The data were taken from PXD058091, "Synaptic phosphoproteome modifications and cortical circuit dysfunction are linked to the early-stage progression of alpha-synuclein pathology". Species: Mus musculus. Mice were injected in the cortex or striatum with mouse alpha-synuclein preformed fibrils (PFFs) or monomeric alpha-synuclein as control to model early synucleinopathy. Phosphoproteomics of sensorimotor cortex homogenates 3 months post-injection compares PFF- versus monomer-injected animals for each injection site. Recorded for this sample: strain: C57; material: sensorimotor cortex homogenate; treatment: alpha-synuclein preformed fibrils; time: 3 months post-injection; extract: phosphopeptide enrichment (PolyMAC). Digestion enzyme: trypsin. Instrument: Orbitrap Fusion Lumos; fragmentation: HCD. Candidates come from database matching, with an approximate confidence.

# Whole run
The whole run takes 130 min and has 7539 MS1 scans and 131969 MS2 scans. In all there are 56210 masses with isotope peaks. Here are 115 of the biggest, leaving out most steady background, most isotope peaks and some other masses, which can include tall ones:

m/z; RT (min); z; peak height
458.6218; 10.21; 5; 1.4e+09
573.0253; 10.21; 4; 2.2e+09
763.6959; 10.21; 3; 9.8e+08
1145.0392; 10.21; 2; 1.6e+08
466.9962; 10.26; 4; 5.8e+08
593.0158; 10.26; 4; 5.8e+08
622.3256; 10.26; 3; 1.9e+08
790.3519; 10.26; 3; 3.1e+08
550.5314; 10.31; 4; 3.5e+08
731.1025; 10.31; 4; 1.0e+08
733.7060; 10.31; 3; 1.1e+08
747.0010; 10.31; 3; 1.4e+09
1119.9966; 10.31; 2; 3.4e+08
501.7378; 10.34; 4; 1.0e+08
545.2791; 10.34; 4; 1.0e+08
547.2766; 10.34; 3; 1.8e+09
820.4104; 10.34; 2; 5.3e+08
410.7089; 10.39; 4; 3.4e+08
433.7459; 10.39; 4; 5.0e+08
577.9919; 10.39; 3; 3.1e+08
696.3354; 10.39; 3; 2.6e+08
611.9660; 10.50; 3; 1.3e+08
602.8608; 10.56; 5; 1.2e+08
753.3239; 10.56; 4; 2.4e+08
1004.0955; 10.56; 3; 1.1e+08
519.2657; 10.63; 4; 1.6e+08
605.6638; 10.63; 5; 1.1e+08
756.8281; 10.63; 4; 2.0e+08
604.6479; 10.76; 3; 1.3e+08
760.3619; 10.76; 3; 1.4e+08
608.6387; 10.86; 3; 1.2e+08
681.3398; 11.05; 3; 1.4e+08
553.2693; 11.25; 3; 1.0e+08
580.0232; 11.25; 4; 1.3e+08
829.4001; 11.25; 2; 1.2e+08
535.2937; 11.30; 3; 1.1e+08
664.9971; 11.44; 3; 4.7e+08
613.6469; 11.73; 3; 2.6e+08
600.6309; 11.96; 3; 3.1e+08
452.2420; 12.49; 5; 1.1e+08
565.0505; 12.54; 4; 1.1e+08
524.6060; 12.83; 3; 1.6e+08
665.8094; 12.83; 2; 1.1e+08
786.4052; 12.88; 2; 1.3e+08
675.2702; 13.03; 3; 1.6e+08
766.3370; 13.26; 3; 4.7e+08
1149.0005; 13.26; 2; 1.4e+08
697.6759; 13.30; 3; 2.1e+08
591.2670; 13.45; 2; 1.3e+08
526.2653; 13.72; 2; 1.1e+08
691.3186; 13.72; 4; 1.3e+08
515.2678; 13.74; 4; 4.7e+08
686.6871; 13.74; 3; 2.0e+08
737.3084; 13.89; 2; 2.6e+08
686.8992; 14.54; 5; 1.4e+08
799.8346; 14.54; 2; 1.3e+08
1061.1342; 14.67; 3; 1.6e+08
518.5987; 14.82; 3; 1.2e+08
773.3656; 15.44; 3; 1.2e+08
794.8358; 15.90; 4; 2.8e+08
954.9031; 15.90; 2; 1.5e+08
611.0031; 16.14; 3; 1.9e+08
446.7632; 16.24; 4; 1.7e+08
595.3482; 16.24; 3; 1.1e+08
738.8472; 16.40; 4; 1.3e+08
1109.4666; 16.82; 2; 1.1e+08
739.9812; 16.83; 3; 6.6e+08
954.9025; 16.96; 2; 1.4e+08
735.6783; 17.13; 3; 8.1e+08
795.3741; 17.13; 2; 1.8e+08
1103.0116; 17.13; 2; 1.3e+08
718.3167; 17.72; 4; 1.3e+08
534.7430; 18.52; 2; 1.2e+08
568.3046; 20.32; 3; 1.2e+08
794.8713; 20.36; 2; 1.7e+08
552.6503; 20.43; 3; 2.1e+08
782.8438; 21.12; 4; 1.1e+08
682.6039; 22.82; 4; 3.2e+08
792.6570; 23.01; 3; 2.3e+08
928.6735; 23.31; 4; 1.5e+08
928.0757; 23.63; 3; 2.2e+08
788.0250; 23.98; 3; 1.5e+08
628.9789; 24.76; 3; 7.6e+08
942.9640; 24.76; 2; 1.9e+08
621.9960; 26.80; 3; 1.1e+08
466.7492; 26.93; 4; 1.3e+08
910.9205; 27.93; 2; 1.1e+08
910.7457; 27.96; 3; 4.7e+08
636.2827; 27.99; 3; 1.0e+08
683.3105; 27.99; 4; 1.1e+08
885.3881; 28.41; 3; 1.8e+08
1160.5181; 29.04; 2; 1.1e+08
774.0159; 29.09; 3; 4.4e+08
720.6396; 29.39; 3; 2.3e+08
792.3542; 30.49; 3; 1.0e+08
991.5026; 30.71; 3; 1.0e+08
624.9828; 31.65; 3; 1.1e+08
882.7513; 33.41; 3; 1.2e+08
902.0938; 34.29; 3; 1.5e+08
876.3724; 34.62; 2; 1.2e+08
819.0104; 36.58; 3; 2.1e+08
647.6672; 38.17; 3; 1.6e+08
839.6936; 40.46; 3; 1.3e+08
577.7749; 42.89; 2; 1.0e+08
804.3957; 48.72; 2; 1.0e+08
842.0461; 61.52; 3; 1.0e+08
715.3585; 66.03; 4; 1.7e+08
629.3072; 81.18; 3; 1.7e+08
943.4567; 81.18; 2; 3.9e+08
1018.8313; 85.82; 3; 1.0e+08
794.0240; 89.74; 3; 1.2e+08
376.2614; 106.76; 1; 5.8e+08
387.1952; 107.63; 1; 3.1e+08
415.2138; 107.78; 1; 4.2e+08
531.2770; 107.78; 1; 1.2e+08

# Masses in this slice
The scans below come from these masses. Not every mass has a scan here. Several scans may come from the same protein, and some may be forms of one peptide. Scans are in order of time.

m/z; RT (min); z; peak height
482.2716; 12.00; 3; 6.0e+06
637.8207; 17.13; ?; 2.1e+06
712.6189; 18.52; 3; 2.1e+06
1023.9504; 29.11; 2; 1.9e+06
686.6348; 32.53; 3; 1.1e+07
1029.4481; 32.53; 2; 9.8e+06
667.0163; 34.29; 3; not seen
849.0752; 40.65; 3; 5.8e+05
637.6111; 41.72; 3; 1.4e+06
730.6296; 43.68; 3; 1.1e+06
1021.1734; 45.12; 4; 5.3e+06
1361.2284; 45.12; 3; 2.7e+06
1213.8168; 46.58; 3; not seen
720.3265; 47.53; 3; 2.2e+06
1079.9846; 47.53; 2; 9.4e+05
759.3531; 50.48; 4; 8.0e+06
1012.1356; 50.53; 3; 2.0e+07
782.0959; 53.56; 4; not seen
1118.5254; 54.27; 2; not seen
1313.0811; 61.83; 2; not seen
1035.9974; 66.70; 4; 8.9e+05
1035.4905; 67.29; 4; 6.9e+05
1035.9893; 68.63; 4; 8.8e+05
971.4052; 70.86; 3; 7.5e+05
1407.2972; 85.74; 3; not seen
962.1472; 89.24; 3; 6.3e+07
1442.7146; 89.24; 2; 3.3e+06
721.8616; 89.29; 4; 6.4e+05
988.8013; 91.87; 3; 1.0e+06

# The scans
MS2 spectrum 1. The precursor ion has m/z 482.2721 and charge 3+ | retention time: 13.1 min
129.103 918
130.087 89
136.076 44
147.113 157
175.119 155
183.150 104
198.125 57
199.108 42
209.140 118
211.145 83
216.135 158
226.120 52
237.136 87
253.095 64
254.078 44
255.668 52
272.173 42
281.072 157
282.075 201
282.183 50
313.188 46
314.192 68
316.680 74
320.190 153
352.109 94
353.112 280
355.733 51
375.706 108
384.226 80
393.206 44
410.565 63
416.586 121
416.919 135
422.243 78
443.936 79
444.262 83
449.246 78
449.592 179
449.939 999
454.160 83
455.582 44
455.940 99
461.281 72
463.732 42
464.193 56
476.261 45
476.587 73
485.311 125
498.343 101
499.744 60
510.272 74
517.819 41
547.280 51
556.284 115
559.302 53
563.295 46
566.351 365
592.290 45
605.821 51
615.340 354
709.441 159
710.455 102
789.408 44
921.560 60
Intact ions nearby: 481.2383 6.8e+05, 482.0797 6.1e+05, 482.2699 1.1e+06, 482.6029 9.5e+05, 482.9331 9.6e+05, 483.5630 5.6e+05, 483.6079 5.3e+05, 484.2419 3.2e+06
Call: SKPLAAS[Phospho]PKPGALK (confidence 90%)
Explained peaks: 129.10 = y1-H2O, 130.09 = y1-NH3, 147.11 = y1, 198.13 = b2-H2O, 199.11 = b2-NH3, 216.14 = b2, 226.12 = PGA internal, 282.18 = PLA internal, 313.19 = b3, 355.73 = y7++, 410.57 = y12+++, 461.28 = y10-H3PO4++, 464.19 = AS[Phospho]PK internal, 485.31 = y5, 510.27 = y10++, 517.82 = y11-H3PO4++, 566.35 = y12-H3PO4++, 615.34 = y12++, 710.46 = y7, 921.56 = y10-H3PO4

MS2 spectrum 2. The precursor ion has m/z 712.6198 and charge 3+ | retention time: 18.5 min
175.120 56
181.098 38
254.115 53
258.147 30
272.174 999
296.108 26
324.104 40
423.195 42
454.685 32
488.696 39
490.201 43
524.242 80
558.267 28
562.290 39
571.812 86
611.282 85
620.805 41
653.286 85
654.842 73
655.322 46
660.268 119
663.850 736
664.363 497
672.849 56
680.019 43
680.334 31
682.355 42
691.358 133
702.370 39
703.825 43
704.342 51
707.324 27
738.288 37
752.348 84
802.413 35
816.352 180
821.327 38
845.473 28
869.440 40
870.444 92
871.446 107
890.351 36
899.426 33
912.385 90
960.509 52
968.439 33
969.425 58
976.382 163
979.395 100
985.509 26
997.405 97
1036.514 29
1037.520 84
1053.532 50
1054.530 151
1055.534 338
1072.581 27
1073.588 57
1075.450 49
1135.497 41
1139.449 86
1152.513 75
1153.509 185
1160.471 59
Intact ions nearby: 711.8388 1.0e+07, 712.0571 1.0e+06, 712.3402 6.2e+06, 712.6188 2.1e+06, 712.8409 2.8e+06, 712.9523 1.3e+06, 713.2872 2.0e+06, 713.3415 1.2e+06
Call: TTRS[Phospho]PDTSAYC[Carbamidomethyl]YETM[Oxidation]EK (confidence 75%); T[Phospho]TRSPDTSAYC[Carbamidomethyl]YETM[Oxidation]EK (confidence 10%); TT[Phospho]RSPDTSAYC[Carbamidomethyl]YETM[Oxidation]EK (confidence 5%)
Positional isomers that this scan does not fully resolve.
Explained peaks (top candidate): 258.15 = y2-H2O, 423.20 = y3, 454.69 = b8-H2O++, 488.70 = y7++, 490.20 = b9-H2O++, 524.24 = y4, 653.29 = y5, 738.29 = b6, 752.35 = y6-CH4SO, 816.35 = y6, 821.33 = b7-H2O, 899.43 = b9-H3PO4, 912.39 = y7-CH4SO, 976.38 = y7, 979.40 = b9-H2O, 997.41 = b9, 1075.45 = y8-CH4SO, 1139.45 = y8, 1160.47 = b10

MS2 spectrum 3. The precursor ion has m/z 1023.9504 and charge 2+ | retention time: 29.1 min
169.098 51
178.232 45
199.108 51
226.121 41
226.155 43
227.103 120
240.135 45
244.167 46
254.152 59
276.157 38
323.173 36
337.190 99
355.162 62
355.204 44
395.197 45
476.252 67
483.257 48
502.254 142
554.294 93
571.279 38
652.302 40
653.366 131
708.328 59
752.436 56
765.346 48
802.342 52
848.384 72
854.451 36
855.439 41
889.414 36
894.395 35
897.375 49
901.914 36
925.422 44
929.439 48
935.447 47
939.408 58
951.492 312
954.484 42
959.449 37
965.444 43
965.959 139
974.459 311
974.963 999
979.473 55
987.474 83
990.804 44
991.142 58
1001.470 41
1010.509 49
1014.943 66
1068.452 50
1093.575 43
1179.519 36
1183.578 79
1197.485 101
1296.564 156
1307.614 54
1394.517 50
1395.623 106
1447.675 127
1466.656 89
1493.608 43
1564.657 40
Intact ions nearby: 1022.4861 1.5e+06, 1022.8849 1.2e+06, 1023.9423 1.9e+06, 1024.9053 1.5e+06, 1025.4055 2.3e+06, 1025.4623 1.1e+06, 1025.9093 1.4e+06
Call: PGVTQAVVEEHC[Carbamidomethyl]AS[Phospho]PEEK (confidence 99%)
Explained peaks: 199.11 = PE-CO internal, 226.16 = a3, 227.10 = PE internal, 254.15 = b3, 276.16 = y2, 337.19 = b4-H2O, 355.20 = b4, 483.26 = b5, 502.25 = y4, 554.29 = b6, 571.28 = y5-H3PO4, 653.37 = b7, 752.44 = b8, 802.34 = y7-H3PO4, 848.38 = y15-H3PO4++, 897.38 = y15++, 901.91 = b17-H3PO4++, 939.41 = y8-H3PO4, 974.96 = parent-H3PO4++, 1010.51 = b10, 1014.94 = parent-H2O++, 1068.45 = y9-H3PO4, 1197.49 = y10-H3PO4, 1296.56 = y11-H3PO4, 1307.61 = b12, 1394.52 = y11, 1395.62 = y12-H3PO4, 1447.68 = b14-H3PO4, 1466.66 = y13-H3PO4, 1493.61 = y12, 1564.66 = y13

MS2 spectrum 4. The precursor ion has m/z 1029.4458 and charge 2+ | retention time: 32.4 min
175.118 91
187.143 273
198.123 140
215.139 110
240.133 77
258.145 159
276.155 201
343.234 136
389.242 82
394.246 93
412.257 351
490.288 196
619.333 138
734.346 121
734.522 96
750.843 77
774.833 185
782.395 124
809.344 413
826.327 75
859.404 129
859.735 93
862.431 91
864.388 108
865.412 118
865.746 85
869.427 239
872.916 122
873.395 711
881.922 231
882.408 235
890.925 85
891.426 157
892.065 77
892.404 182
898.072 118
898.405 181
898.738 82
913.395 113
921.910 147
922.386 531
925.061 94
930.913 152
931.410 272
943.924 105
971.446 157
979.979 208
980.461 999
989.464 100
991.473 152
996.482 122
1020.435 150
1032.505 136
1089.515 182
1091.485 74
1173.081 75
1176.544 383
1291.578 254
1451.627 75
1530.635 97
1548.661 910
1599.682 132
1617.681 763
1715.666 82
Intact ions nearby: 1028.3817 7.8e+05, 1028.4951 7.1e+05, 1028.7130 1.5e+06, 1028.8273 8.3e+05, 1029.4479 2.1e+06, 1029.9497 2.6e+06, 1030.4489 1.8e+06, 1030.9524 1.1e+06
Call: TIKS[Phospho]PC[Carbamidomethyl]DSGYSYETIEK (confidence 99%)
Explained peaks: 187.14 = a2, 215.14 = b2, 258.15 = y2-H2O, 276.16 = y2, 343.23 = b3, 389.24 = y3, 412.26 = b4-H3PO4, 490.29 = y4, 619.33 = y5, 774.83 = y13++, 782.40 = y6, 809.34 = y14-H3PO4++, 826.33 = b14-H2O++, 869.43 = y7, 873.40 = y15-H3PO4++, 922.39 = y15++, 980.46 = parent-H3PO4++, 1020.44 = parent-H2O++, 1032.51 = y8, 1089.52 = y9, 1091.49 = b10-H3PO4, 1176.54 = y10, 1291.58 = y11, 1451.63 = y12, 1530.64 = y13-H2O, 1548.66 = y13, 1617.68 = y14-H3PO4, 1715.67 = y14

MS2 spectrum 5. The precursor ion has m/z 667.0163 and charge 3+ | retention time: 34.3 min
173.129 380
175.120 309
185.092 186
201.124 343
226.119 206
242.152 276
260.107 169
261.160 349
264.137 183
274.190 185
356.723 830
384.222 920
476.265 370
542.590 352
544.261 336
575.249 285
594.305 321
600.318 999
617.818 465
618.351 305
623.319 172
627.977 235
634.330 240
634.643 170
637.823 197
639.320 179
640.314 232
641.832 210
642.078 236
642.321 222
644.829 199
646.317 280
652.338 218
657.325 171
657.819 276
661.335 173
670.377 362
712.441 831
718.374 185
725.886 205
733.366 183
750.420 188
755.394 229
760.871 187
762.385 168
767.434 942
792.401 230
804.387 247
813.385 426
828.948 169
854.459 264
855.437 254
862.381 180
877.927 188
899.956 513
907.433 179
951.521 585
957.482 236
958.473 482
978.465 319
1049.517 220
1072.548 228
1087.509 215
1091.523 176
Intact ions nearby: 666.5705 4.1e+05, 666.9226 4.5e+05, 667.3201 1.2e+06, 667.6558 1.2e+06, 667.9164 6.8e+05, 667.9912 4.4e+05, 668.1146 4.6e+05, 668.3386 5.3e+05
Call: LSPAKS[Phospho]PSLSPSPPSPIEK (confidence 40%); LSPAKSPS[Phospho]LSPSPPSPIEK (confidence 25%); LSPAKSPSLS[Phospho]PSPPSPIEK (confidence 20%)
Positional isomers that this scan does not fully resolve.
Explained peaks (top candidate): 173.13 = a2, 201.12 = b2, 384.22 = y7++, 476.27 = y9++, 661.34 = parent-NH3+++, 670.38 = y6, 750.42 = b8-H3PO4, 767.43 = y7, 854.46 = y8, 899.96 = y17++, 951.52 = y9

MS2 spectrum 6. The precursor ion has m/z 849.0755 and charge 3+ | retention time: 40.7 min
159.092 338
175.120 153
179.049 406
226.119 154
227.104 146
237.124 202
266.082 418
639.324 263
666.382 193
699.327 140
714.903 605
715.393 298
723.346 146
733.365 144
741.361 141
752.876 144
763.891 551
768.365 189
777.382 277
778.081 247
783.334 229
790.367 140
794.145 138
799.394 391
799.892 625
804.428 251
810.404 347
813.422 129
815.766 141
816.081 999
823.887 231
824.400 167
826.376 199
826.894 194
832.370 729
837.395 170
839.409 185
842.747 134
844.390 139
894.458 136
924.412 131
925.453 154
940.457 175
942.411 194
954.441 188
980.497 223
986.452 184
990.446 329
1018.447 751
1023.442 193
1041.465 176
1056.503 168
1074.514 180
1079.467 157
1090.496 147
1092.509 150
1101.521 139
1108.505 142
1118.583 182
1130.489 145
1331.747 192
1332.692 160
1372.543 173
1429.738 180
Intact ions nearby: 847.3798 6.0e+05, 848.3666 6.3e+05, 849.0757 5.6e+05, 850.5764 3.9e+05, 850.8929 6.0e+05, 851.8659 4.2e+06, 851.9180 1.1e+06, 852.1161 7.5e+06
Call: ETAAAHQASSSPPIDAATAEPYGFR (confidence 90%)
Explained peaks: 175.12 = y1, 639.32 = y5, 723.35 = b15-H2O++, 752.88 = y14++, 768.37 = y6, 839.41 = y7, 940.46 = y8, 954.44 = b10, 1023.44 = b11-H2O, 1041.47 = b11

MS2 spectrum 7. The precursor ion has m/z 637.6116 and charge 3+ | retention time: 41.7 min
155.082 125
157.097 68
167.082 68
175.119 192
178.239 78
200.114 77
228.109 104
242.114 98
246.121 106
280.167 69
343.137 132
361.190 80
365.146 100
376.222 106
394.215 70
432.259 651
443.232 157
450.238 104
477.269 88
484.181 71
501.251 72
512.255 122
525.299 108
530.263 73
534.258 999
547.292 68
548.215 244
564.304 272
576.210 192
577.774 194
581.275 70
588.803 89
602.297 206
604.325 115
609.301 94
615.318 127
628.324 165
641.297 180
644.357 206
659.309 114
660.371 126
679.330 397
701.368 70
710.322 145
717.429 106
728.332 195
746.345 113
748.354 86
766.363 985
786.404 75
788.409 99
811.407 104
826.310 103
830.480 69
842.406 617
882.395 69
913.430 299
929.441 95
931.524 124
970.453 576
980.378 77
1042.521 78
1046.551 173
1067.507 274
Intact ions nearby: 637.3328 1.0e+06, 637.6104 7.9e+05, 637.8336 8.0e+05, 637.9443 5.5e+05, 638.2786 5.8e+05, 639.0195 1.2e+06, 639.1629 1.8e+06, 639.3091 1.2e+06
Call: ESS[Phospho]PLYSPGFSDSTSAAK (confidence 75%); ES[Phospho]SPLYSPGFSDSTSAAK (confidence 20%)
Positional isomers that this scan does not fully resolve.
Explained peaks (top candidate): 155.08 = PG internal, 242.11 = SPG internal, 376.22 = y4, 477.27 = y5, 534.26 = y11++, 564.30 = y6, 576.21 = b5-H2O, 577.77 = y12++, 615.32 = PLYSPG internal, 659.31 = y13++, 679.33 = y7, 746.35 = b7-H3PO4, 748.35 = y8-H2O, 766.36 = y8, 826.31 = b7-H2O, 842.41 = y17-H3PO4++, 913.43 = y9, 970.45 = y10, 980.38 = b9-H2O, 1067.51 = y11

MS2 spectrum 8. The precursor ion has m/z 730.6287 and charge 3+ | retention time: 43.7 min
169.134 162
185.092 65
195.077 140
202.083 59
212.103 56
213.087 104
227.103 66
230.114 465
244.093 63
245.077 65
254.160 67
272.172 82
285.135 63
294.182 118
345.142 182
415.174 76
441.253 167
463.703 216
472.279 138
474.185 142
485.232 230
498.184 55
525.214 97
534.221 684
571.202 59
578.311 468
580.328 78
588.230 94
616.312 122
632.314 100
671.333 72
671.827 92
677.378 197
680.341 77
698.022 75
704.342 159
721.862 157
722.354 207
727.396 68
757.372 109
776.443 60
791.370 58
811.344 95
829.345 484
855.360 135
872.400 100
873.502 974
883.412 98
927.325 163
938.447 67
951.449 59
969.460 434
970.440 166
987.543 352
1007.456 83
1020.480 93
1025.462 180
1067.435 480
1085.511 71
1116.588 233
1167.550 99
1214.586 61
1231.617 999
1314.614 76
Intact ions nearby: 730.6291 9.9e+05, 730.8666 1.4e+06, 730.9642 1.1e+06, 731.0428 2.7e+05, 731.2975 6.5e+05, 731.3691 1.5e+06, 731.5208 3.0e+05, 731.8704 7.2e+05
Call: ASLS[Phospho]PM[Oxidation]DEPVPDSES[Phospho]PVEK (confidence 65%); ASLS[Phospho]PM[Oxidation]DEPVPDS[Phospho]ESPVEK (confidence 10%); AS[Phospho]LSPM[Oxidation]DEPVPDSES[Phospho]PVEK (confidence 10%)
Positional isomers that this scan does not fully resolve.
Explained peaks (top candidate): 294.18 = PVP internal, 472.28 = y4, 485.23 = y9-H3PO4++, 525.21 = y9-H2O++, 534.22 = y9++, 757.37 = y7-H3PO4, 829.35 = b8-H3PO4, 855.36 = y7, 872.40 = y8-H3PO4, 927.33 = b8, 969.46 = y9-H3PO4, 1025.46 = b10-H3PO4, 1067.44 = y9

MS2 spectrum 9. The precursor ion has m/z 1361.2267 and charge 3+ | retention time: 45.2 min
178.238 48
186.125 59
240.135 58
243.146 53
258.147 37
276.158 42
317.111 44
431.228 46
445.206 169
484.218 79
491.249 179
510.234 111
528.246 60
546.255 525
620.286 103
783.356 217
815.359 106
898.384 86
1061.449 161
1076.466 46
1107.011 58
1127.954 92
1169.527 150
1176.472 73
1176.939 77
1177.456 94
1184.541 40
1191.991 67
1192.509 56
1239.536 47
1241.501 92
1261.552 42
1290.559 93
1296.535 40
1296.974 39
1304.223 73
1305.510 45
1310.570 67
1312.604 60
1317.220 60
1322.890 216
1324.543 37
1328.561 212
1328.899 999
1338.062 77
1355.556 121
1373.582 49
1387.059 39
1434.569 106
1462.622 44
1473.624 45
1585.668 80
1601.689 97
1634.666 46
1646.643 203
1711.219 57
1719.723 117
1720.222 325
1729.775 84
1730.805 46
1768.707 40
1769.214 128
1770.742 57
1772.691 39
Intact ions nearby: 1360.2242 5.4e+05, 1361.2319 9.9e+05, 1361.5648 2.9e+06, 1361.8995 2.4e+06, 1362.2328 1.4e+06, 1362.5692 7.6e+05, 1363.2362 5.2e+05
Call: DSGGKTPGDFNYAYQKPENAAGS[Phospho]PDEEDYDYESQEK (confidence 99%)
Explained peaks: 186.13 = GK internal, 243.15 = GGK internal, 258.15 = y2-H2O, 276.16 = y2, 317.11 = b4, 445.21 = b5, 491.25 = y4, 528.25 = b6-H2O, 546.26 = b6, 620.29 = y5, 783.36 = y6, 815.36 = b9, 898.38 = y7, 1061.45 = y8, 1076.47 = b11, 1127.95 = y20-H3PO4++, 1169.53 = b23-H3PO4++, 1176.47 = y9, 1176.94 = y20++, 1191.99 = y21-H3PO4++, 1239.54 = b12, 1305.51 = y10, 1310.57 = b13, 1322.89 = y35+++, 1324.54 = b25++, 1328.56 = parent-H3PO4+++, 1355.56 = parent-NH3+++, 1434.57 = y11, 1473.62 = b14, 1601.69 = b15, 1646.64 = y13, 1719.72 = y30-H3PO4++, 1720.22 = y30-H3PO4++ 13C, 1729.78 = b16, 1768.71 = y30++, 1769.21 = y30++ 13C, 1772.69 = y15-H3PO4

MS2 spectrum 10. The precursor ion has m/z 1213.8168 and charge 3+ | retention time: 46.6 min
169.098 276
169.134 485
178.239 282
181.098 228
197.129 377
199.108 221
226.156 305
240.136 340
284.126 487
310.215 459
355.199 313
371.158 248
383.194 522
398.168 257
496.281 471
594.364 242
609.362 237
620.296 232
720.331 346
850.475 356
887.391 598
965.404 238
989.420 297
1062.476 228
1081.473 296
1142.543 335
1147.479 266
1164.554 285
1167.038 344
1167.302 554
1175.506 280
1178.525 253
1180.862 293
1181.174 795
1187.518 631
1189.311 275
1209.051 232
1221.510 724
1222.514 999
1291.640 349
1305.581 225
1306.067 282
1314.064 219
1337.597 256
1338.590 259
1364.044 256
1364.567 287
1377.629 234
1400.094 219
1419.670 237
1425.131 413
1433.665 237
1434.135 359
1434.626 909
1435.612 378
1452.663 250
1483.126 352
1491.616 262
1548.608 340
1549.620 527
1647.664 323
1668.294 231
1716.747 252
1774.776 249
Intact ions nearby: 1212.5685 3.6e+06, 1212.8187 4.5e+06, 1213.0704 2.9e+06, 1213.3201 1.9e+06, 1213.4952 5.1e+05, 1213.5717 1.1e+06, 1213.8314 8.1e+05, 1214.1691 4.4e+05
Call: TPGDFNYAYQKPEN[Deamidated]AAGSPDEEDY[Phospho]DYESQEK with an M+1 precursor (confidence 20%); TPGDFN[Deamidated]YAYQKPENAAGSPDEEDY[Phospho]DYESQEK with an M+1 precursor (confidence 10%); TPGDFNYAYQKPENAAGSPDEEDY[Phospho]DYESQEK with an M+2 precursor (confidence 10%); TPGDFNYAYQKPENAAGSPDEEDYDY[Phospho]ESQEK with an M+2 precursor (confidence 5%); something else (confidence 55%)
Explained peaks (top candidate): 181.10 = b2-H2O, 199.11 = b2, 371.16 = b4, 620.30 = y5

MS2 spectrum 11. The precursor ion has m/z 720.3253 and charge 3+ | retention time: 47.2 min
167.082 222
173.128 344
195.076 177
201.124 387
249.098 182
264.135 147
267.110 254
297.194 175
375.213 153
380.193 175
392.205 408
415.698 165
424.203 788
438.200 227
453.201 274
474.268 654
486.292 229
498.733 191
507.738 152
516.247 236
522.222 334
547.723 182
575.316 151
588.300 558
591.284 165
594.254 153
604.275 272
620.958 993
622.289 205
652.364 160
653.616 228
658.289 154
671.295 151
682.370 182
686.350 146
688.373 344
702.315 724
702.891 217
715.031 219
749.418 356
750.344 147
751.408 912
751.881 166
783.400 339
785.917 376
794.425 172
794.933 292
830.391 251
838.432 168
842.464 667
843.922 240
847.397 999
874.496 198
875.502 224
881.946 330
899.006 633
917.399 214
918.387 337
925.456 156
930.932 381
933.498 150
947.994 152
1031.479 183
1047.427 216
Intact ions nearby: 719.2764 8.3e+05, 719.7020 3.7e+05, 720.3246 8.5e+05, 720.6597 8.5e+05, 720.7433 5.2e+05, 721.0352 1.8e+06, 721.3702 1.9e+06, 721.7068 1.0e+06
Call: LSPAKS[Phospho]PS[Phospho]LSPSPPS[Phospho]PIEK (confidence 50%); LSPAKS[Phospho]PSLS[Phospho]PSPPS[Phospho]PIEK (confidence 30%); LSPAKSPS[Phospho]LS[Phospho]PSPPS[Phospho]PIEK (confidence 5%); something else (confidence 15%)
Positional isomers that this scan does not fully resolve.
Explained peaks (top candidate): 173.13 = a2, 201.12 = b2, 297.19 = PAK internal, 375.21 = y7-H3PO4++, 415.70 = b8-H3PO4++, 424.20 = y7++, 486.29 = y4, 516.25 = y9++, 652.36 = y6-H3PO4, 653.62 = y17+++, 749.42 = y7-H3PO4, 750.34 = y6, 847.40 = y7, 917.40 = y8-NH3, 930.93 = y17-H3PO4++, 933.50 = y9-H3PO4, 1031.48 = y9

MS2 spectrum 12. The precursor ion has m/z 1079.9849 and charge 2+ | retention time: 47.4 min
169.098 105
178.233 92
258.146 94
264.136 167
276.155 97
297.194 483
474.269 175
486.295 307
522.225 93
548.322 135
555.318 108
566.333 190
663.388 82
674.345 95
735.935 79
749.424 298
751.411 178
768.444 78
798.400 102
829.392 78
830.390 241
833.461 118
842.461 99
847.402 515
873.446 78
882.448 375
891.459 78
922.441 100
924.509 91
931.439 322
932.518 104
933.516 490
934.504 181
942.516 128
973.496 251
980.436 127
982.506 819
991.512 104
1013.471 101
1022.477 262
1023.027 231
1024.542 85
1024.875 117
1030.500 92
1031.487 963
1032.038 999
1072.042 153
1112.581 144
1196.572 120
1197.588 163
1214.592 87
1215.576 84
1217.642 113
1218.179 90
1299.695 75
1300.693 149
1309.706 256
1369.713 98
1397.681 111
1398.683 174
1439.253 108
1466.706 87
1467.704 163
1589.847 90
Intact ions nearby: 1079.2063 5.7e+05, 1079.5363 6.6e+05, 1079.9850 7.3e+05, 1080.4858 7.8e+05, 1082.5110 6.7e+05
Call: LSPAKS[Phospho]PSLS[Phospho]PSPPS[Phospho]PIEK (confidence 60%); LSPAKS[Phospho]PS[Phospho]LSPSPPS[Phospho]PIEK (confidence 20%); something else (confidence 20%)
Positional isomers that this scan does not fully resolve.
Explained peaks (top candidate): 258.15 = y2-H2O, 276.16 = y2, 297.19 = PAK internal, 486.30 = y4, 555.32 = y5-H3PO4, 566.33 = b6-H3PO4, 663.39 = b7-H3PO4, 749.42 = y7-H3PO4, 829.39 = y7-H2O, 830.39 = b8-H2O, 847.40 = y7, 933.52 = y9-H3PO4, 1013.47 = y9-H2O, 1030.50 = b10-H3PO4, 1031.49 = y9, 1214.59 = b12-H3PO4, 1397.68 = y13-H3PO4, 1398.68 = y13-H3PO4 13C

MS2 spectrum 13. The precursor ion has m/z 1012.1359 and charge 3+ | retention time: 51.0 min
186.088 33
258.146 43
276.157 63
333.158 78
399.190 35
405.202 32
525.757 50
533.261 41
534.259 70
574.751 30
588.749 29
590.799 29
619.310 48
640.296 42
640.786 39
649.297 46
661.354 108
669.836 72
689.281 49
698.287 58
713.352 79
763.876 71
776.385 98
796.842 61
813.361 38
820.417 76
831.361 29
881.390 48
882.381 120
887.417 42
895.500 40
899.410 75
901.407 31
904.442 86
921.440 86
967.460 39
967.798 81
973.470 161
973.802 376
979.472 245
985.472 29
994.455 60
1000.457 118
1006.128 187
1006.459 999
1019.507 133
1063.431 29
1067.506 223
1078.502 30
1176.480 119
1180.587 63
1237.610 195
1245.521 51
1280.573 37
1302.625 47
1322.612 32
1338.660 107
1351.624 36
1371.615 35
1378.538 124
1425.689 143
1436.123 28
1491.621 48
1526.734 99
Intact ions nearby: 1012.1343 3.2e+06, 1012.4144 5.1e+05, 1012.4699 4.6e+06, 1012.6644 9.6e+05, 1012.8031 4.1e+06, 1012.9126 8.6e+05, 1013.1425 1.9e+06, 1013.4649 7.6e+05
Call: QGFPDRES[Phospho]PVSDLTSTGLYQDKQEEK (confidence 99%)
Explained peaks: 186.09 = b2, 258.15 = y2-H2O, 276.16 = y2, 333.16 = b3, 399.19 = PVSD internal, 405.20 = y3, 533.26 = y4, 534.26 = y8++, 588.75 = b10-NH3++, 590.80 = y9++, 619.31 = y10++, 649.30 = b12-H3PO4++, 661.35 = y5, 669.84 = y11++, 689.28 = b12-H2O++, 698.29 = b12++, 713.35 = y12++, 763.88 = y13++, 776.39 = y6, 796.84 = b14-NH3++, 813.36 = b7-NH3, 820.42 = y14++, 887.42 = y7-NH3, 899.41 = b8-H3PO4, 904.44 = y7, 921.44 = y16++, 979.47 = parent-H3PO4+++, 1006.13 = parent-H2O+++, 1006.46 = parent-NH3+++, 1019.51 = y18++, 1067.51 = y8, 1176.48 = b10-NH3, 1180.59 = y9, 1237.61 = y10, 1302.63 = y23-H3PO4++, 1338.66 = y11, 1351.62 = y23++, 1371.62 = b24-NH3++, 1378.54 = b12-NH3, 1425.69 = y12, 1436.12 = b25-NH3++, 1491.62 = b13-NH3, 1526.73 = y13

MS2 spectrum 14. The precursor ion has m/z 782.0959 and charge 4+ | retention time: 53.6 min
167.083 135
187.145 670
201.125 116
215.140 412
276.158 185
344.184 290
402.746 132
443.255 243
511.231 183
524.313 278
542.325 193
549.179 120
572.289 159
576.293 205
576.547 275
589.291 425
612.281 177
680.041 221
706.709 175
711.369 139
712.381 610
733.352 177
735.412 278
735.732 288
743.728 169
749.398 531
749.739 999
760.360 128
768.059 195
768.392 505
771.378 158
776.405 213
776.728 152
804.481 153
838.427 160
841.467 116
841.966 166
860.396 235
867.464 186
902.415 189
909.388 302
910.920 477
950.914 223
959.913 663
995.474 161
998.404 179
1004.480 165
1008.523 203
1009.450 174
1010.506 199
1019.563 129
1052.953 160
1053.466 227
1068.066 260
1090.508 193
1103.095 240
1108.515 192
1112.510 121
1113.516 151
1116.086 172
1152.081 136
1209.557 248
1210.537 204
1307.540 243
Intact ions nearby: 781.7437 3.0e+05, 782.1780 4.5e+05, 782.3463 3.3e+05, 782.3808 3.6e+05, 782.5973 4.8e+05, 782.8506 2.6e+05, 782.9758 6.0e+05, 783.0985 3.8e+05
Call: TLEVVS[Phospho]PSQSVTGSAGHTPYYQS[Phospho]PTDEK (confidence 55%); TLEVVSPS[Phospho]QSVTGSAGHTPYYQS[Phospho]PTDEK (confidence 30%); something else (confidence 15%)
Positional isomers that this scan does not fully resolve.
Explained peaks (top candidate): 187.15 = a2, 215.14 = b2, 276.16 = y2, 344.18 = b3, 443.26 = b4, 524.31 = b5-H2O, 542.33 = b5, 589.29 = y5, 860.40 = y16-H3PO4++, 909.39 = y16++, 910.92 = y17-H3PO4++, 950.91 = y17-H2O++, 959.91 = y17++, 1009.45 = y18++, 1010.51 = b10-H3PO4, 1052.95 = y19++, 1090.51 = b10-H2O, 1108.52 = b10, 1112.51 = y9-H3PO4, 1113.52 = y9-H3PO4 13C, 1209.56 = y10-H3PO4, 1307.54 = y10

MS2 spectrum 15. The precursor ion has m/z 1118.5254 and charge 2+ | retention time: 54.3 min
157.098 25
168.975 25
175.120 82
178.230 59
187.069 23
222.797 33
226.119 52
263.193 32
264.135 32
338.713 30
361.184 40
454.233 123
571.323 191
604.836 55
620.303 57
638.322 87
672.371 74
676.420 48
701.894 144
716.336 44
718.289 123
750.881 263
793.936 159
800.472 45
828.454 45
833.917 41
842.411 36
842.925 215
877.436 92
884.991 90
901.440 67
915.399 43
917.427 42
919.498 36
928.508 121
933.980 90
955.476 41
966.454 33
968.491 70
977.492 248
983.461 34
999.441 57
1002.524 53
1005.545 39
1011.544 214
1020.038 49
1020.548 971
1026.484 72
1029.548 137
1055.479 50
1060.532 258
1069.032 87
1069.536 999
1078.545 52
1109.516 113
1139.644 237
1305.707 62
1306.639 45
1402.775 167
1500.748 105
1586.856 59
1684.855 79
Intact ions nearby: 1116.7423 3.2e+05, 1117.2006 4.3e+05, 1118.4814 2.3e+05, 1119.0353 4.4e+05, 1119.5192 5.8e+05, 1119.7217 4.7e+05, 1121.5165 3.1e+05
Call: SPSLS[Phospho]PSPPS[Phospho]PIEKTPLGER (confidence 99%)
Explained peaks: 157.10 = a2, 175.12 = y1, 361.18 = y3, 454.23 = b5-H3PO4, 571.32 = y5, 604.84 = y11-H3PO4++, 638.32 = b7-H3PO4, 672.37 = y6, 701.89 = y13-H3PO4++, 718.29 = b7-H2O, 750.88 = y13++, 793.94 = y15-H3PO4++, 800.47 = y7, 833.92 = y15-H2O++, 842.93 = y15++, 877.44 = y16-H3PO4++, 917.43 = y16-H2O++, 933.98 = y17-H3PO4++, 977.49 = y18-H3PO4++, 1026.48 = y18++, 1069.54 = parent-H3PO4++, 1109.52 = parent-H2O++, 1139.64 = y10, 1305.71 = y12-H3PO4, 1306.64 = y11, 1402.78 = y13-H3PO4, 1500.75 = y13, 1586.86 = y15-H3PO4, 1684.86 = y15

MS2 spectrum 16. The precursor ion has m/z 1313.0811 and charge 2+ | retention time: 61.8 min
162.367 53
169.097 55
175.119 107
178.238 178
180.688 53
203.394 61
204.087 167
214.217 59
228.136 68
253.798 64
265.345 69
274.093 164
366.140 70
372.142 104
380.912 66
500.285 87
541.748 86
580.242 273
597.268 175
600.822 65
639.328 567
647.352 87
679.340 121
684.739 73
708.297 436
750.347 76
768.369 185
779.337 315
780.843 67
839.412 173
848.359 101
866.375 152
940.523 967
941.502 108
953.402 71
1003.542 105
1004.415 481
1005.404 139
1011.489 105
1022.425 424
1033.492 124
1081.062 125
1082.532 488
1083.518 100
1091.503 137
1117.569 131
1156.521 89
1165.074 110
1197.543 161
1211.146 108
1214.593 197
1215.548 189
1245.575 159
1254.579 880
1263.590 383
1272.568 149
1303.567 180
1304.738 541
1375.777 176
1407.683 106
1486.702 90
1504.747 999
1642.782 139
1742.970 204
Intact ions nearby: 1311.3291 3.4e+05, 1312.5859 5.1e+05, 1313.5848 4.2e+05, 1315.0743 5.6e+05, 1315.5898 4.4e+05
Call: ETAAAHQASSS[Phospho]PPIDAATAEPYGFR (confidence 40%); ET[Phospho]AAAHQASSSPPIDAATAEPYGFR (confidence 30%); ETAAAHQAS[Phospho]SSPPIDAATAEPYGFR (confidence 10%); ETAAAHQASS[Phospho]SPPIDAATAEPYGFR (confidence 10%)
Positional isomers that this scan does not fully resolve.
Explained peaks (top candidate): 175.12 = y1, 639.33 = y5, 750.35 = y6-H2O, 768.37 = y6, 839.41 = y7, 1011.49 = y9, 1082.53 = y10, 1091.50 = y20++, 1197.54 = y11, 1407.68 = y13, 1504.75 = y14

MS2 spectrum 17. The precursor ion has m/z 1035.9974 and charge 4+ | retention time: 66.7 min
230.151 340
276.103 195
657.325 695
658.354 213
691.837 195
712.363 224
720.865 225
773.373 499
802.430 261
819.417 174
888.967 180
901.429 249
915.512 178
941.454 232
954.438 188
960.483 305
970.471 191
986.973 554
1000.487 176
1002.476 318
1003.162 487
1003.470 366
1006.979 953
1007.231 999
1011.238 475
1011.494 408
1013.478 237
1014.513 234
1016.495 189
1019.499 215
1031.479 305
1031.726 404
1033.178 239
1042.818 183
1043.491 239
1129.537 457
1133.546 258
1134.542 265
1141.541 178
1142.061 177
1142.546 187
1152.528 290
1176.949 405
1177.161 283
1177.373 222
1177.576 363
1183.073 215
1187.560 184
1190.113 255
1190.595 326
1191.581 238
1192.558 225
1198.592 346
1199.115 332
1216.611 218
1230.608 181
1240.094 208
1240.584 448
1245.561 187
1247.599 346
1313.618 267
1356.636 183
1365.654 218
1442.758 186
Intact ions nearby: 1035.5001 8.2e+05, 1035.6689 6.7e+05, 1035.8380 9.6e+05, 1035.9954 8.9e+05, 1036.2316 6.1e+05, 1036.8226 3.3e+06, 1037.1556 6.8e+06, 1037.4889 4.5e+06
Call: QSPDHPTLGASVLHITENGPTEVDY[Phospho]SPSDIQDSSLSHK with an M+2 precursor (confidence 30%); QSPDHPTLGASVLHITEN[Deamidated]GPTEVDY[Phospho]SPSDIQDSSLSHK with an M+1 precursor (confidence 15%); QSPDHPTLGASVLHITENGPTEVDYS[Phospho]PSDIQDSSLSHK with an M+2 precursor (confidence 10%); something else (confidence 45%)
Explained peaks (top candidate): 657.33 = y12++, 658.35 = y6, 691.84 = y13-H2O++, 712.36 = b14-NH3++, 720.87 = b14++, 773.37 = y7, 819.42 = b16-NH3++, 901.43 = y8, 1014.51 = y9, 1129.54 = y10, 1141.54 = b22++, 1190.60 = b12, 1198.59 = y11-H2O, 1240.09 = b24-NH3++, 1313.62 = y12

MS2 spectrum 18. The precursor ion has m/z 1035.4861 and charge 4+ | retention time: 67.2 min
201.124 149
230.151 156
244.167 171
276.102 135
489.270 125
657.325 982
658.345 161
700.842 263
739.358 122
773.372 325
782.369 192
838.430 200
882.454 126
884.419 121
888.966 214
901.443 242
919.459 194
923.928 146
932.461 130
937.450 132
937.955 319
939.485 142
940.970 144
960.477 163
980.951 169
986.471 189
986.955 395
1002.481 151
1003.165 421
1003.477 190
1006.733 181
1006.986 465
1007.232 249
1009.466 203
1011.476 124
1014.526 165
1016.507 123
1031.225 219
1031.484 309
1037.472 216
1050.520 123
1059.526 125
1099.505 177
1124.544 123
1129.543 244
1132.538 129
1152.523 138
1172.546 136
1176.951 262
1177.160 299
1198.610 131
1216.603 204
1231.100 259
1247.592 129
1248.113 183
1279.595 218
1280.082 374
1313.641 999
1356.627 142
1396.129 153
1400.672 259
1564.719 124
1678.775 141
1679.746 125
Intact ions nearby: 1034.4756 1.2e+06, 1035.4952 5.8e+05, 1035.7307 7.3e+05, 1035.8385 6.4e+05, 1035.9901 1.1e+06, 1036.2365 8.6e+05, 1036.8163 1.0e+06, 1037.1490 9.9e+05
Call: QS[Phospho]PDHPTLGASVLHITENGPTEVDYSPSDIQDSSLSHK (confidence 65%); QSPDHPT[Phospho]LGASVLHITENGPTEVDYSPSDIQDSSLSHK (confidence 10%); QSPDHPTLGAS[Phospho]VLHITENGPTEVDYSPSDIQDSSLSHK (confidence 10%); something else (confidence 15%)
Positional isomers that this scan does not fully resolve.
Explained peaks (top candidate): 201.12 = SL internal, 657.33 = y12++, 658.35 = y6, 700.84 = y13++, 773.37 = y7, 782.37 = y14++, 884.42 = y8-NH3, 901.44 = y8, 923.93 = b17-NH3++, 937.45 = y35++++, 980.95 = b18-NH3++, 986.47 = b10-H3PO4, 1009.47 = b19-NH3++, 1014.53 = y9, 1031.23 = parent-NH3++++, 1031.48 = parent-NH3++++ 13C, 1129.54 = y10, 1132.54 = b22-H3PO4++, 1172.55 = b22-H2O++, 1216.60 = y11, 1231.10 = b23++, 1279.60 = b24-H2O++, 1280.08 = b24-NH3++, 1313.64 = y12, 1400.67 = y13, 1678.78 = y15

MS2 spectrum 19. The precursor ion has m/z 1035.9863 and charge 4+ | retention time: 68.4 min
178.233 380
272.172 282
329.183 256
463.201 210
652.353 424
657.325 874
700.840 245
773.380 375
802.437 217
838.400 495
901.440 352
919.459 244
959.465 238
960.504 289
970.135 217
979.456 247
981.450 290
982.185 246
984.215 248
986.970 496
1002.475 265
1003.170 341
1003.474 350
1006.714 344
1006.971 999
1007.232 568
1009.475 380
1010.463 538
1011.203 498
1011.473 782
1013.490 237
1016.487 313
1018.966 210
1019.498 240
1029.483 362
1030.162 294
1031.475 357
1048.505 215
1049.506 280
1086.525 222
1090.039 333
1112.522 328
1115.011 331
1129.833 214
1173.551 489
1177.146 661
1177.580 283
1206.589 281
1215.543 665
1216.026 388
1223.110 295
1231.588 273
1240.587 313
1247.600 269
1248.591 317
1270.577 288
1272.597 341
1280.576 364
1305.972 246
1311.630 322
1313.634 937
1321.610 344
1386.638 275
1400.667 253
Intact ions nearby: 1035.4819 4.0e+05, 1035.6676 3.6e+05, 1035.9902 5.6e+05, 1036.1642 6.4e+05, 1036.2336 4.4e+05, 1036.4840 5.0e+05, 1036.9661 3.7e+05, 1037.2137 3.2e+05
Call: QS[Phospho]PDHPTLGASVLHITENGPTEVDYSPSDIQDSSLSHK with an M+2 precursor (confidence 20%); QSPDHPTLGASVLHITENGPTEVDY[Phospho]SPSDIQDSSLSHK with an M+2 precursor (confidence 15%); QSPDHPT[Phospho]LGASVLHITENGPTEVDYSPSDIQDSSLSHK with an M+2 precursor (confidence 5%); QSPDHPTLGASVLHITEN[Deamidated]GPTEVDY[Phospho]SPSDIQDSSLSHK with an M+1 precursor (confidence 5%); something else (confidence 55%)
Explained peaks (top candidate): 657.33 = y12++, 700.84 = y13++, 773.38 = y7, 901.44 = y8, 1112.52 = y10-NH3, 1313.63 = y12, 1400.67 = y13

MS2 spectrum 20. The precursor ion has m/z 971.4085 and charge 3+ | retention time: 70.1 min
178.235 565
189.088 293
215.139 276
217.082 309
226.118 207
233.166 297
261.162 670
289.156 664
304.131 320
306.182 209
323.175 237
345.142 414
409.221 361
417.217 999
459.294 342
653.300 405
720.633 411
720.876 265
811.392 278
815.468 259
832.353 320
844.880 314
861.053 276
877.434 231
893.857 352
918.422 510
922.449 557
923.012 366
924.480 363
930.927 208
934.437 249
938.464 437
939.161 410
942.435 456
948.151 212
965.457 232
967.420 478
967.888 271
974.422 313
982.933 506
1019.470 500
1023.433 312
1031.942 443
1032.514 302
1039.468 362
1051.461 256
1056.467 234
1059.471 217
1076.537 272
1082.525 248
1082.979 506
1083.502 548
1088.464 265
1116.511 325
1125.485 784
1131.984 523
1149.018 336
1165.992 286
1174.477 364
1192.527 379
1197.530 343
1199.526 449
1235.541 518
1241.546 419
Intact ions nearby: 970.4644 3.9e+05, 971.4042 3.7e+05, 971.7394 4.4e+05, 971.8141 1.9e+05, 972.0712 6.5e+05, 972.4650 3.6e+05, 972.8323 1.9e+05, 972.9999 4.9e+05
Call: SEQSSMSIEFGQES[Phospho]PEHSLAM[Oxidation]DFSR (confidence 90%)
Explained peaks: 189.09 = a2, 217.08 = b2, 345.14 = b3, 409.22 = y3, 653.30 = y11++, 832.35 = b8-H2O, 844.88 = y15-H3PO4++, 893.86 = y15++, 942.44 = y8, 982.93 = y17-H3PO4++, 1039.47 = y18-H3PO4++, 1056.47 = y18-CH4SO++, 1082.98 = y19-H3PO4++, 1088.46 = y18++, 1131.98 = y19++, 1235.54 = y22-H3PO4++

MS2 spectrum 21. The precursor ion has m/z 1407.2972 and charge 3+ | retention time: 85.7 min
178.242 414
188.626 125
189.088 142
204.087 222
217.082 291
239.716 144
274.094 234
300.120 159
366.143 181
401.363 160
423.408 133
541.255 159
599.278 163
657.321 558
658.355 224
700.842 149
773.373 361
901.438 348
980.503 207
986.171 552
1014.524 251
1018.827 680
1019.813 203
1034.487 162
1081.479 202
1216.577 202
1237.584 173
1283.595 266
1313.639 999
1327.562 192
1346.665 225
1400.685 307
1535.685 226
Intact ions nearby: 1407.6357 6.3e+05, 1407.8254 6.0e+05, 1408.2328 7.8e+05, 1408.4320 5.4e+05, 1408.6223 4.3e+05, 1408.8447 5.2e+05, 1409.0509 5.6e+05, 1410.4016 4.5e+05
Call: QS[Phospho]PDHPTLGASVLHITENGPTEVDYS[Phospho]PSDIQDSSLSHK with an M+1 precursor (confidence 10%); QS[Phospho]PDHPTLGAS[Phospho]VLHITENGPTEVDYSPSDIQDSSLSHK with an M+1 precursor (confidence 10%); QS[Phospho]PDHPTLGASVLHIT[Phospho]ENGPTEVDYSPSDIQDSSLSHK with an M+1 precursor (confidence 5%); QS[Phospho]PDHPTLGASVLHITENGPT[Phospho]EVDYSPSDIQDSSLSHK with an M+1 precursor (confidence 5%); something else (confidence 70%)
Positional isomers that this scan does not fully resolve.
Explained peaks (top candidate): 300.12 = PSD internal, 657.32 = y12++, 658.36 = y6, 773.37 = y7, 901.44 = y8, 1014.52 = y9, 1216.58 = y11, 1313.64 = y12

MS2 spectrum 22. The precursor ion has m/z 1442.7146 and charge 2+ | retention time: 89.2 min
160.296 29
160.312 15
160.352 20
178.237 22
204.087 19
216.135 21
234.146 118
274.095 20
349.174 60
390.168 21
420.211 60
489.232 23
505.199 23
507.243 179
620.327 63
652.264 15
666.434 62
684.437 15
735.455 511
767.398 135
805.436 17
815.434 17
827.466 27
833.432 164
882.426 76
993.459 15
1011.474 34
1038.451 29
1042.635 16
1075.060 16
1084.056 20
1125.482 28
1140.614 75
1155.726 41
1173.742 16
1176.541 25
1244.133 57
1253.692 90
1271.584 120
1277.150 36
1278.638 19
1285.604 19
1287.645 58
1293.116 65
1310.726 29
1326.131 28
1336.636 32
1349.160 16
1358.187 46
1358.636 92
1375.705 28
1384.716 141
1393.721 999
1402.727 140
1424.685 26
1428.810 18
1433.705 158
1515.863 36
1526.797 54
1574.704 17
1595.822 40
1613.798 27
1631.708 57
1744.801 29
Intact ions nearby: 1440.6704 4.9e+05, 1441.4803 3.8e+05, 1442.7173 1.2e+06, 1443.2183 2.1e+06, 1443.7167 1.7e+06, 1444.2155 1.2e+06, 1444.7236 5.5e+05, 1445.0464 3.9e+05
Call: VLSPLRS[Phospho]PPLLGSESPYEDFLSADSK (confidence 99%)
Explained peaks: 216.14 = y2-H2O, 234.15 = y2, 349.17 = y3, 390.17 = PYE internal, 420.21 = y4, 489.23 = y5-H2O, 505.20 = PYED internal, 507.24 = y5, 620.33 = y6, 652.26 = PYEDF internal, 666.43 = b6, 735.46 = b7-H3PO4, 767.40 = y7, 805.44 = a7, 833.43 = b7, 882.43 = y8, 993.46 = y9-H2O, 1011.47 = y9, 1042.64 = b10-H3PO4, 1084.06 = b20-H3PO4++, 1140.61 = b10, 1155.73 = b11-H3PO4, 1244.13 = y23-H3PO4++, 1271.58 = y11, 1277.15 = b24-H3PO4++, 1287.65 = y24-H3PO4++, 1293.12 = y23++, 1310.73 = b12, 1326.13 = b24++, 1336.64 = y24++, 1393.72 = parent-H3PO4++, 1433.71 = parent-H2O++, 1515.86 = b15-H3PO4, 1526.80 = b14, 1574.70 = y14, 1595.82 = b15-H2O, 1631.71 = y15, 1744.80 = y16

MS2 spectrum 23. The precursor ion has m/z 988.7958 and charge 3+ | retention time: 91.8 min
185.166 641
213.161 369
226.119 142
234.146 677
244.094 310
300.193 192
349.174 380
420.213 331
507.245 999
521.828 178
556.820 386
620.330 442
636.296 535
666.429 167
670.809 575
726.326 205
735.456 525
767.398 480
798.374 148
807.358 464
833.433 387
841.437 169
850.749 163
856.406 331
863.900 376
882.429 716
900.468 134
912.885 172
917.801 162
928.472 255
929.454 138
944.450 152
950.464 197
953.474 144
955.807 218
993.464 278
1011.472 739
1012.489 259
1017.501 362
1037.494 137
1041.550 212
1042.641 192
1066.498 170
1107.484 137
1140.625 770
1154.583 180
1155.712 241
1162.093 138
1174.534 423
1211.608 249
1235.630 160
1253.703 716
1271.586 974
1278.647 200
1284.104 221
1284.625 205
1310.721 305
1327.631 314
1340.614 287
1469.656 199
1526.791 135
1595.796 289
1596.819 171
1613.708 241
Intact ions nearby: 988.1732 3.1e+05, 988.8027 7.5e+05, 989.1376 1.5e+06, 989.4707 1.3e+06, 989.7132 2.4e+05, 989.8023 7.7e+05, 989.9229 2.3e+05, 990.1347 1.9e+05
Compared with scan 22, this peptide measures about 79.95 Da heavier. Shared peaks include that scan's y3, y4, y5, y6, y7, y8, y9 and y11.
Call: VLSPLRS[Phospho]PPLLGSES[Phospho]PYEDFLSADSK (confidence 80%); VLSPLRS[Phospho]PPLLGS[Phospho]ESPYEDFLSADSK (confidence 5%)
Positional isomers that this scan does not fully resolve.
Explained peaks (top candidate): 185.17 = a2, 213.16 = b2, 234.15 = y2, 300.19 = b3, 349.17 = y3, 420.21 = y4, 507.25 = y5, 521.83 = b10-H3PO4++, 620.33 = y6, 636.30 = y11++, 666.43 = b6, 670.81 = y12-H3PO4++, 735.46 = b7-H3PO4, 767.40 = y7, 807.36 = y15-H3PO4++, 833.43 = b7, 863.90 = y16-H3PO4++, 882.43 = y8, 912.89 = y16++, 928.47 = b17-H3PO4++, 993.46 = y9-H2O, 1011.47 = y9, 1017.50 = y19-H3PO4++, 1042.64 = b10-H3PO4, 1066.50 = y19++, 1140.63 = b10, 1174.53 = y10, 1253.70 = b11, 1271.59 = y11, 1284.10 = y23-H3PO4++, 1310.72 = b12, 1327.63 = y24-H3PO4++, 1340.61 = y12-H3PO4, 1469.66 = y13-H3PO4, 1526.79 = b14, 1613.71 = y15-H3PO4

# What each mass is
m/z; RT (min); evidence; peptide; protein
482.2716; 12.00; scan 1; SKPLAAS[Phospho]PKPGALK; Map1b
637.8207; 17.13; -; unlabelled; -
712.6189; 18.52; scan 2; TTRS[Phospho]PDTSAYC[Carbamidomethyl]YETM[Oxidation]EK (site uncertain); Map1b
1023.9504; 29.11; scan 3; PGVTQAVVEEHC[Carbamidomethyl]AS[Phospho]PEEK; Map1b
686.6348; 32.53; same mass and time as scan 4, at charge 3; TIKS[Phospho]PC[Carbamidomethyl]DSGYSYETIEK; Map1b
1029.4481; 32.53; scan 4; TIKS[Phospho]PC[Carbamidomethyl]DSGYSYETIEK; Map1b
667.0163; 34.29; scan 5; LSPAKS[Phospho]PSLSPSPPSPIEK (site uncertain); Map1b
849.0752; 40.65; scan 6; ETAAAHQASSSPPIDAATAEPYGFR; Map1b
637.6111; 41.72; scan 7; ESS[Phospho]PLYSPGFSDSTSAAK (site uncertain); Map1b
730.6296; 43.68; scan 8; ASLS[Phospho]PM[Oxidation]DEPVPDSES[Phospho]PVEK (site uncertain); Map1b
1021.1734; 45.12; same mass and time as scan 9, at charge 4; DSGGKTPGDFNYAYQKPENAAGS[Phospho]PDEEDYDYESQEK; Map1b
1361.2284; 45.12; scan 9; DSGGKTPGDFNYAYQKPENAAGS[Phospho]PDEEDYDYESQEK; Map1b
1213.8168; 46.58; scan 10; TPGDFNYAYQKPEN[Deamidated]AAGSPDEEDY[Phospho]DYESQEK with an M+1 precursor (only a guess); Map1b, if the peptide is right
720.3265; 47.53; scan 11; LSPAKS[Phospho]PS[Phospho]LSPSPPS[Phospho]PIEK (site uncertain); Map1b
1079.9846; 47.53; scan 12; LSPAKS[Phospho]PSLS[Phospho]PSPPS[Phospho]PIEK (site uncertain); Map1b
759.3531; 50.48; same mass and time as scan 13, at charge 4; QGFPDRES[Phospho]PVSDLTSTGLYQDKQEEK; Map1b
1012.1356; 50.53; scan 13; QGFPDRES[Phospho]PVSDLTSTGLYQDKQEEK; Map1b
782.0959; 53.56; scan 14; TLEVVS[Phospho]PSQSVTGSAGHTPYYQS[Phospho]PTDEK (site uncertain); Map1b
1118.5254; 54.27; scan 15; SPSLS[Phospho]PSPPS[Phospho]PIEKTPLGER; Map1b
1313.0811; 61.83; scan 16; ETAAAHQASSS[Phospho]PPIDAATAEPYGFR (site uncertain); Map1b
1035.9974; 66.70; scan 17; QSPDHPTLGASVLHITENGPTEVDY[Phospho]SPSDIQDSSLSHK with an M+2 precursor (only a guess); Map1b, if the peptide is right
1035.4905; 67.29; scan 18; QS[Phospho]PDHPTLGASVLHITENGPTEVDYSPSDIQDSSLSHK (site uncertain); Map1b
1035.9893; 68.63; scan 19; QS[Phospho]PDHPTLGASVLHITENGPTEVDYSPSDIQDSSLSHK with an M+2 precursor (only a guess); Map1b, if the peptide is right
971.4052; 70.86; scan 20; SEQSSMSIEFGQES[Phospho]PEHSLAM[Oxidation]DFSR; Map1b
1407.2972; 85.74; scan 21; QS[Phospho]PDHPTLGASVLHITENGPTEVDYS[Phospho]PSDIQDSSLSHK with an M+1 precursor (only a guess); Map1b, if the peptide is right
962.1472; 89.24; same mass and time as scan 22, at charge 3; VLSPLRS[Phospho]PPLLGSESPYEDFLSADSK; Map1b
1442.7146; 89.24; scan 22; VLSPLRS[Phospho]PPLLGSESPYEDFLSADSK; Map1b
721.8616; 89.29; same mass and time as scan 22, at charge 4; VLSPLRS[Phospho]PPLLGSESPYEDFLSADSK; Map1b
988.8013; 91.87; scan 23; VLSPLRS[Phospho]PPLLGSES[Phospho]PYEDFLSADSK (site uncertain); Map1b

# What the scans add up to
- Scans 1, 2, 3, 4, 5, 6, 7, 8, 9, 11, 12, 13, 14, 15, 16, 18, 20, 22 and 23: 15 peptides of Microtubule-associated protein 1B (Map1b, P14873). These scans cover residues 1246-1270, 1294-1339, 1370-1414, 1431-1456, 1636-1698, 1787-1829, 1855-1890, 1908-1924, 2027-2043 and 2261-2274 of its 2464 residues. Scans 10, 17, 19 and 21 may belong here too.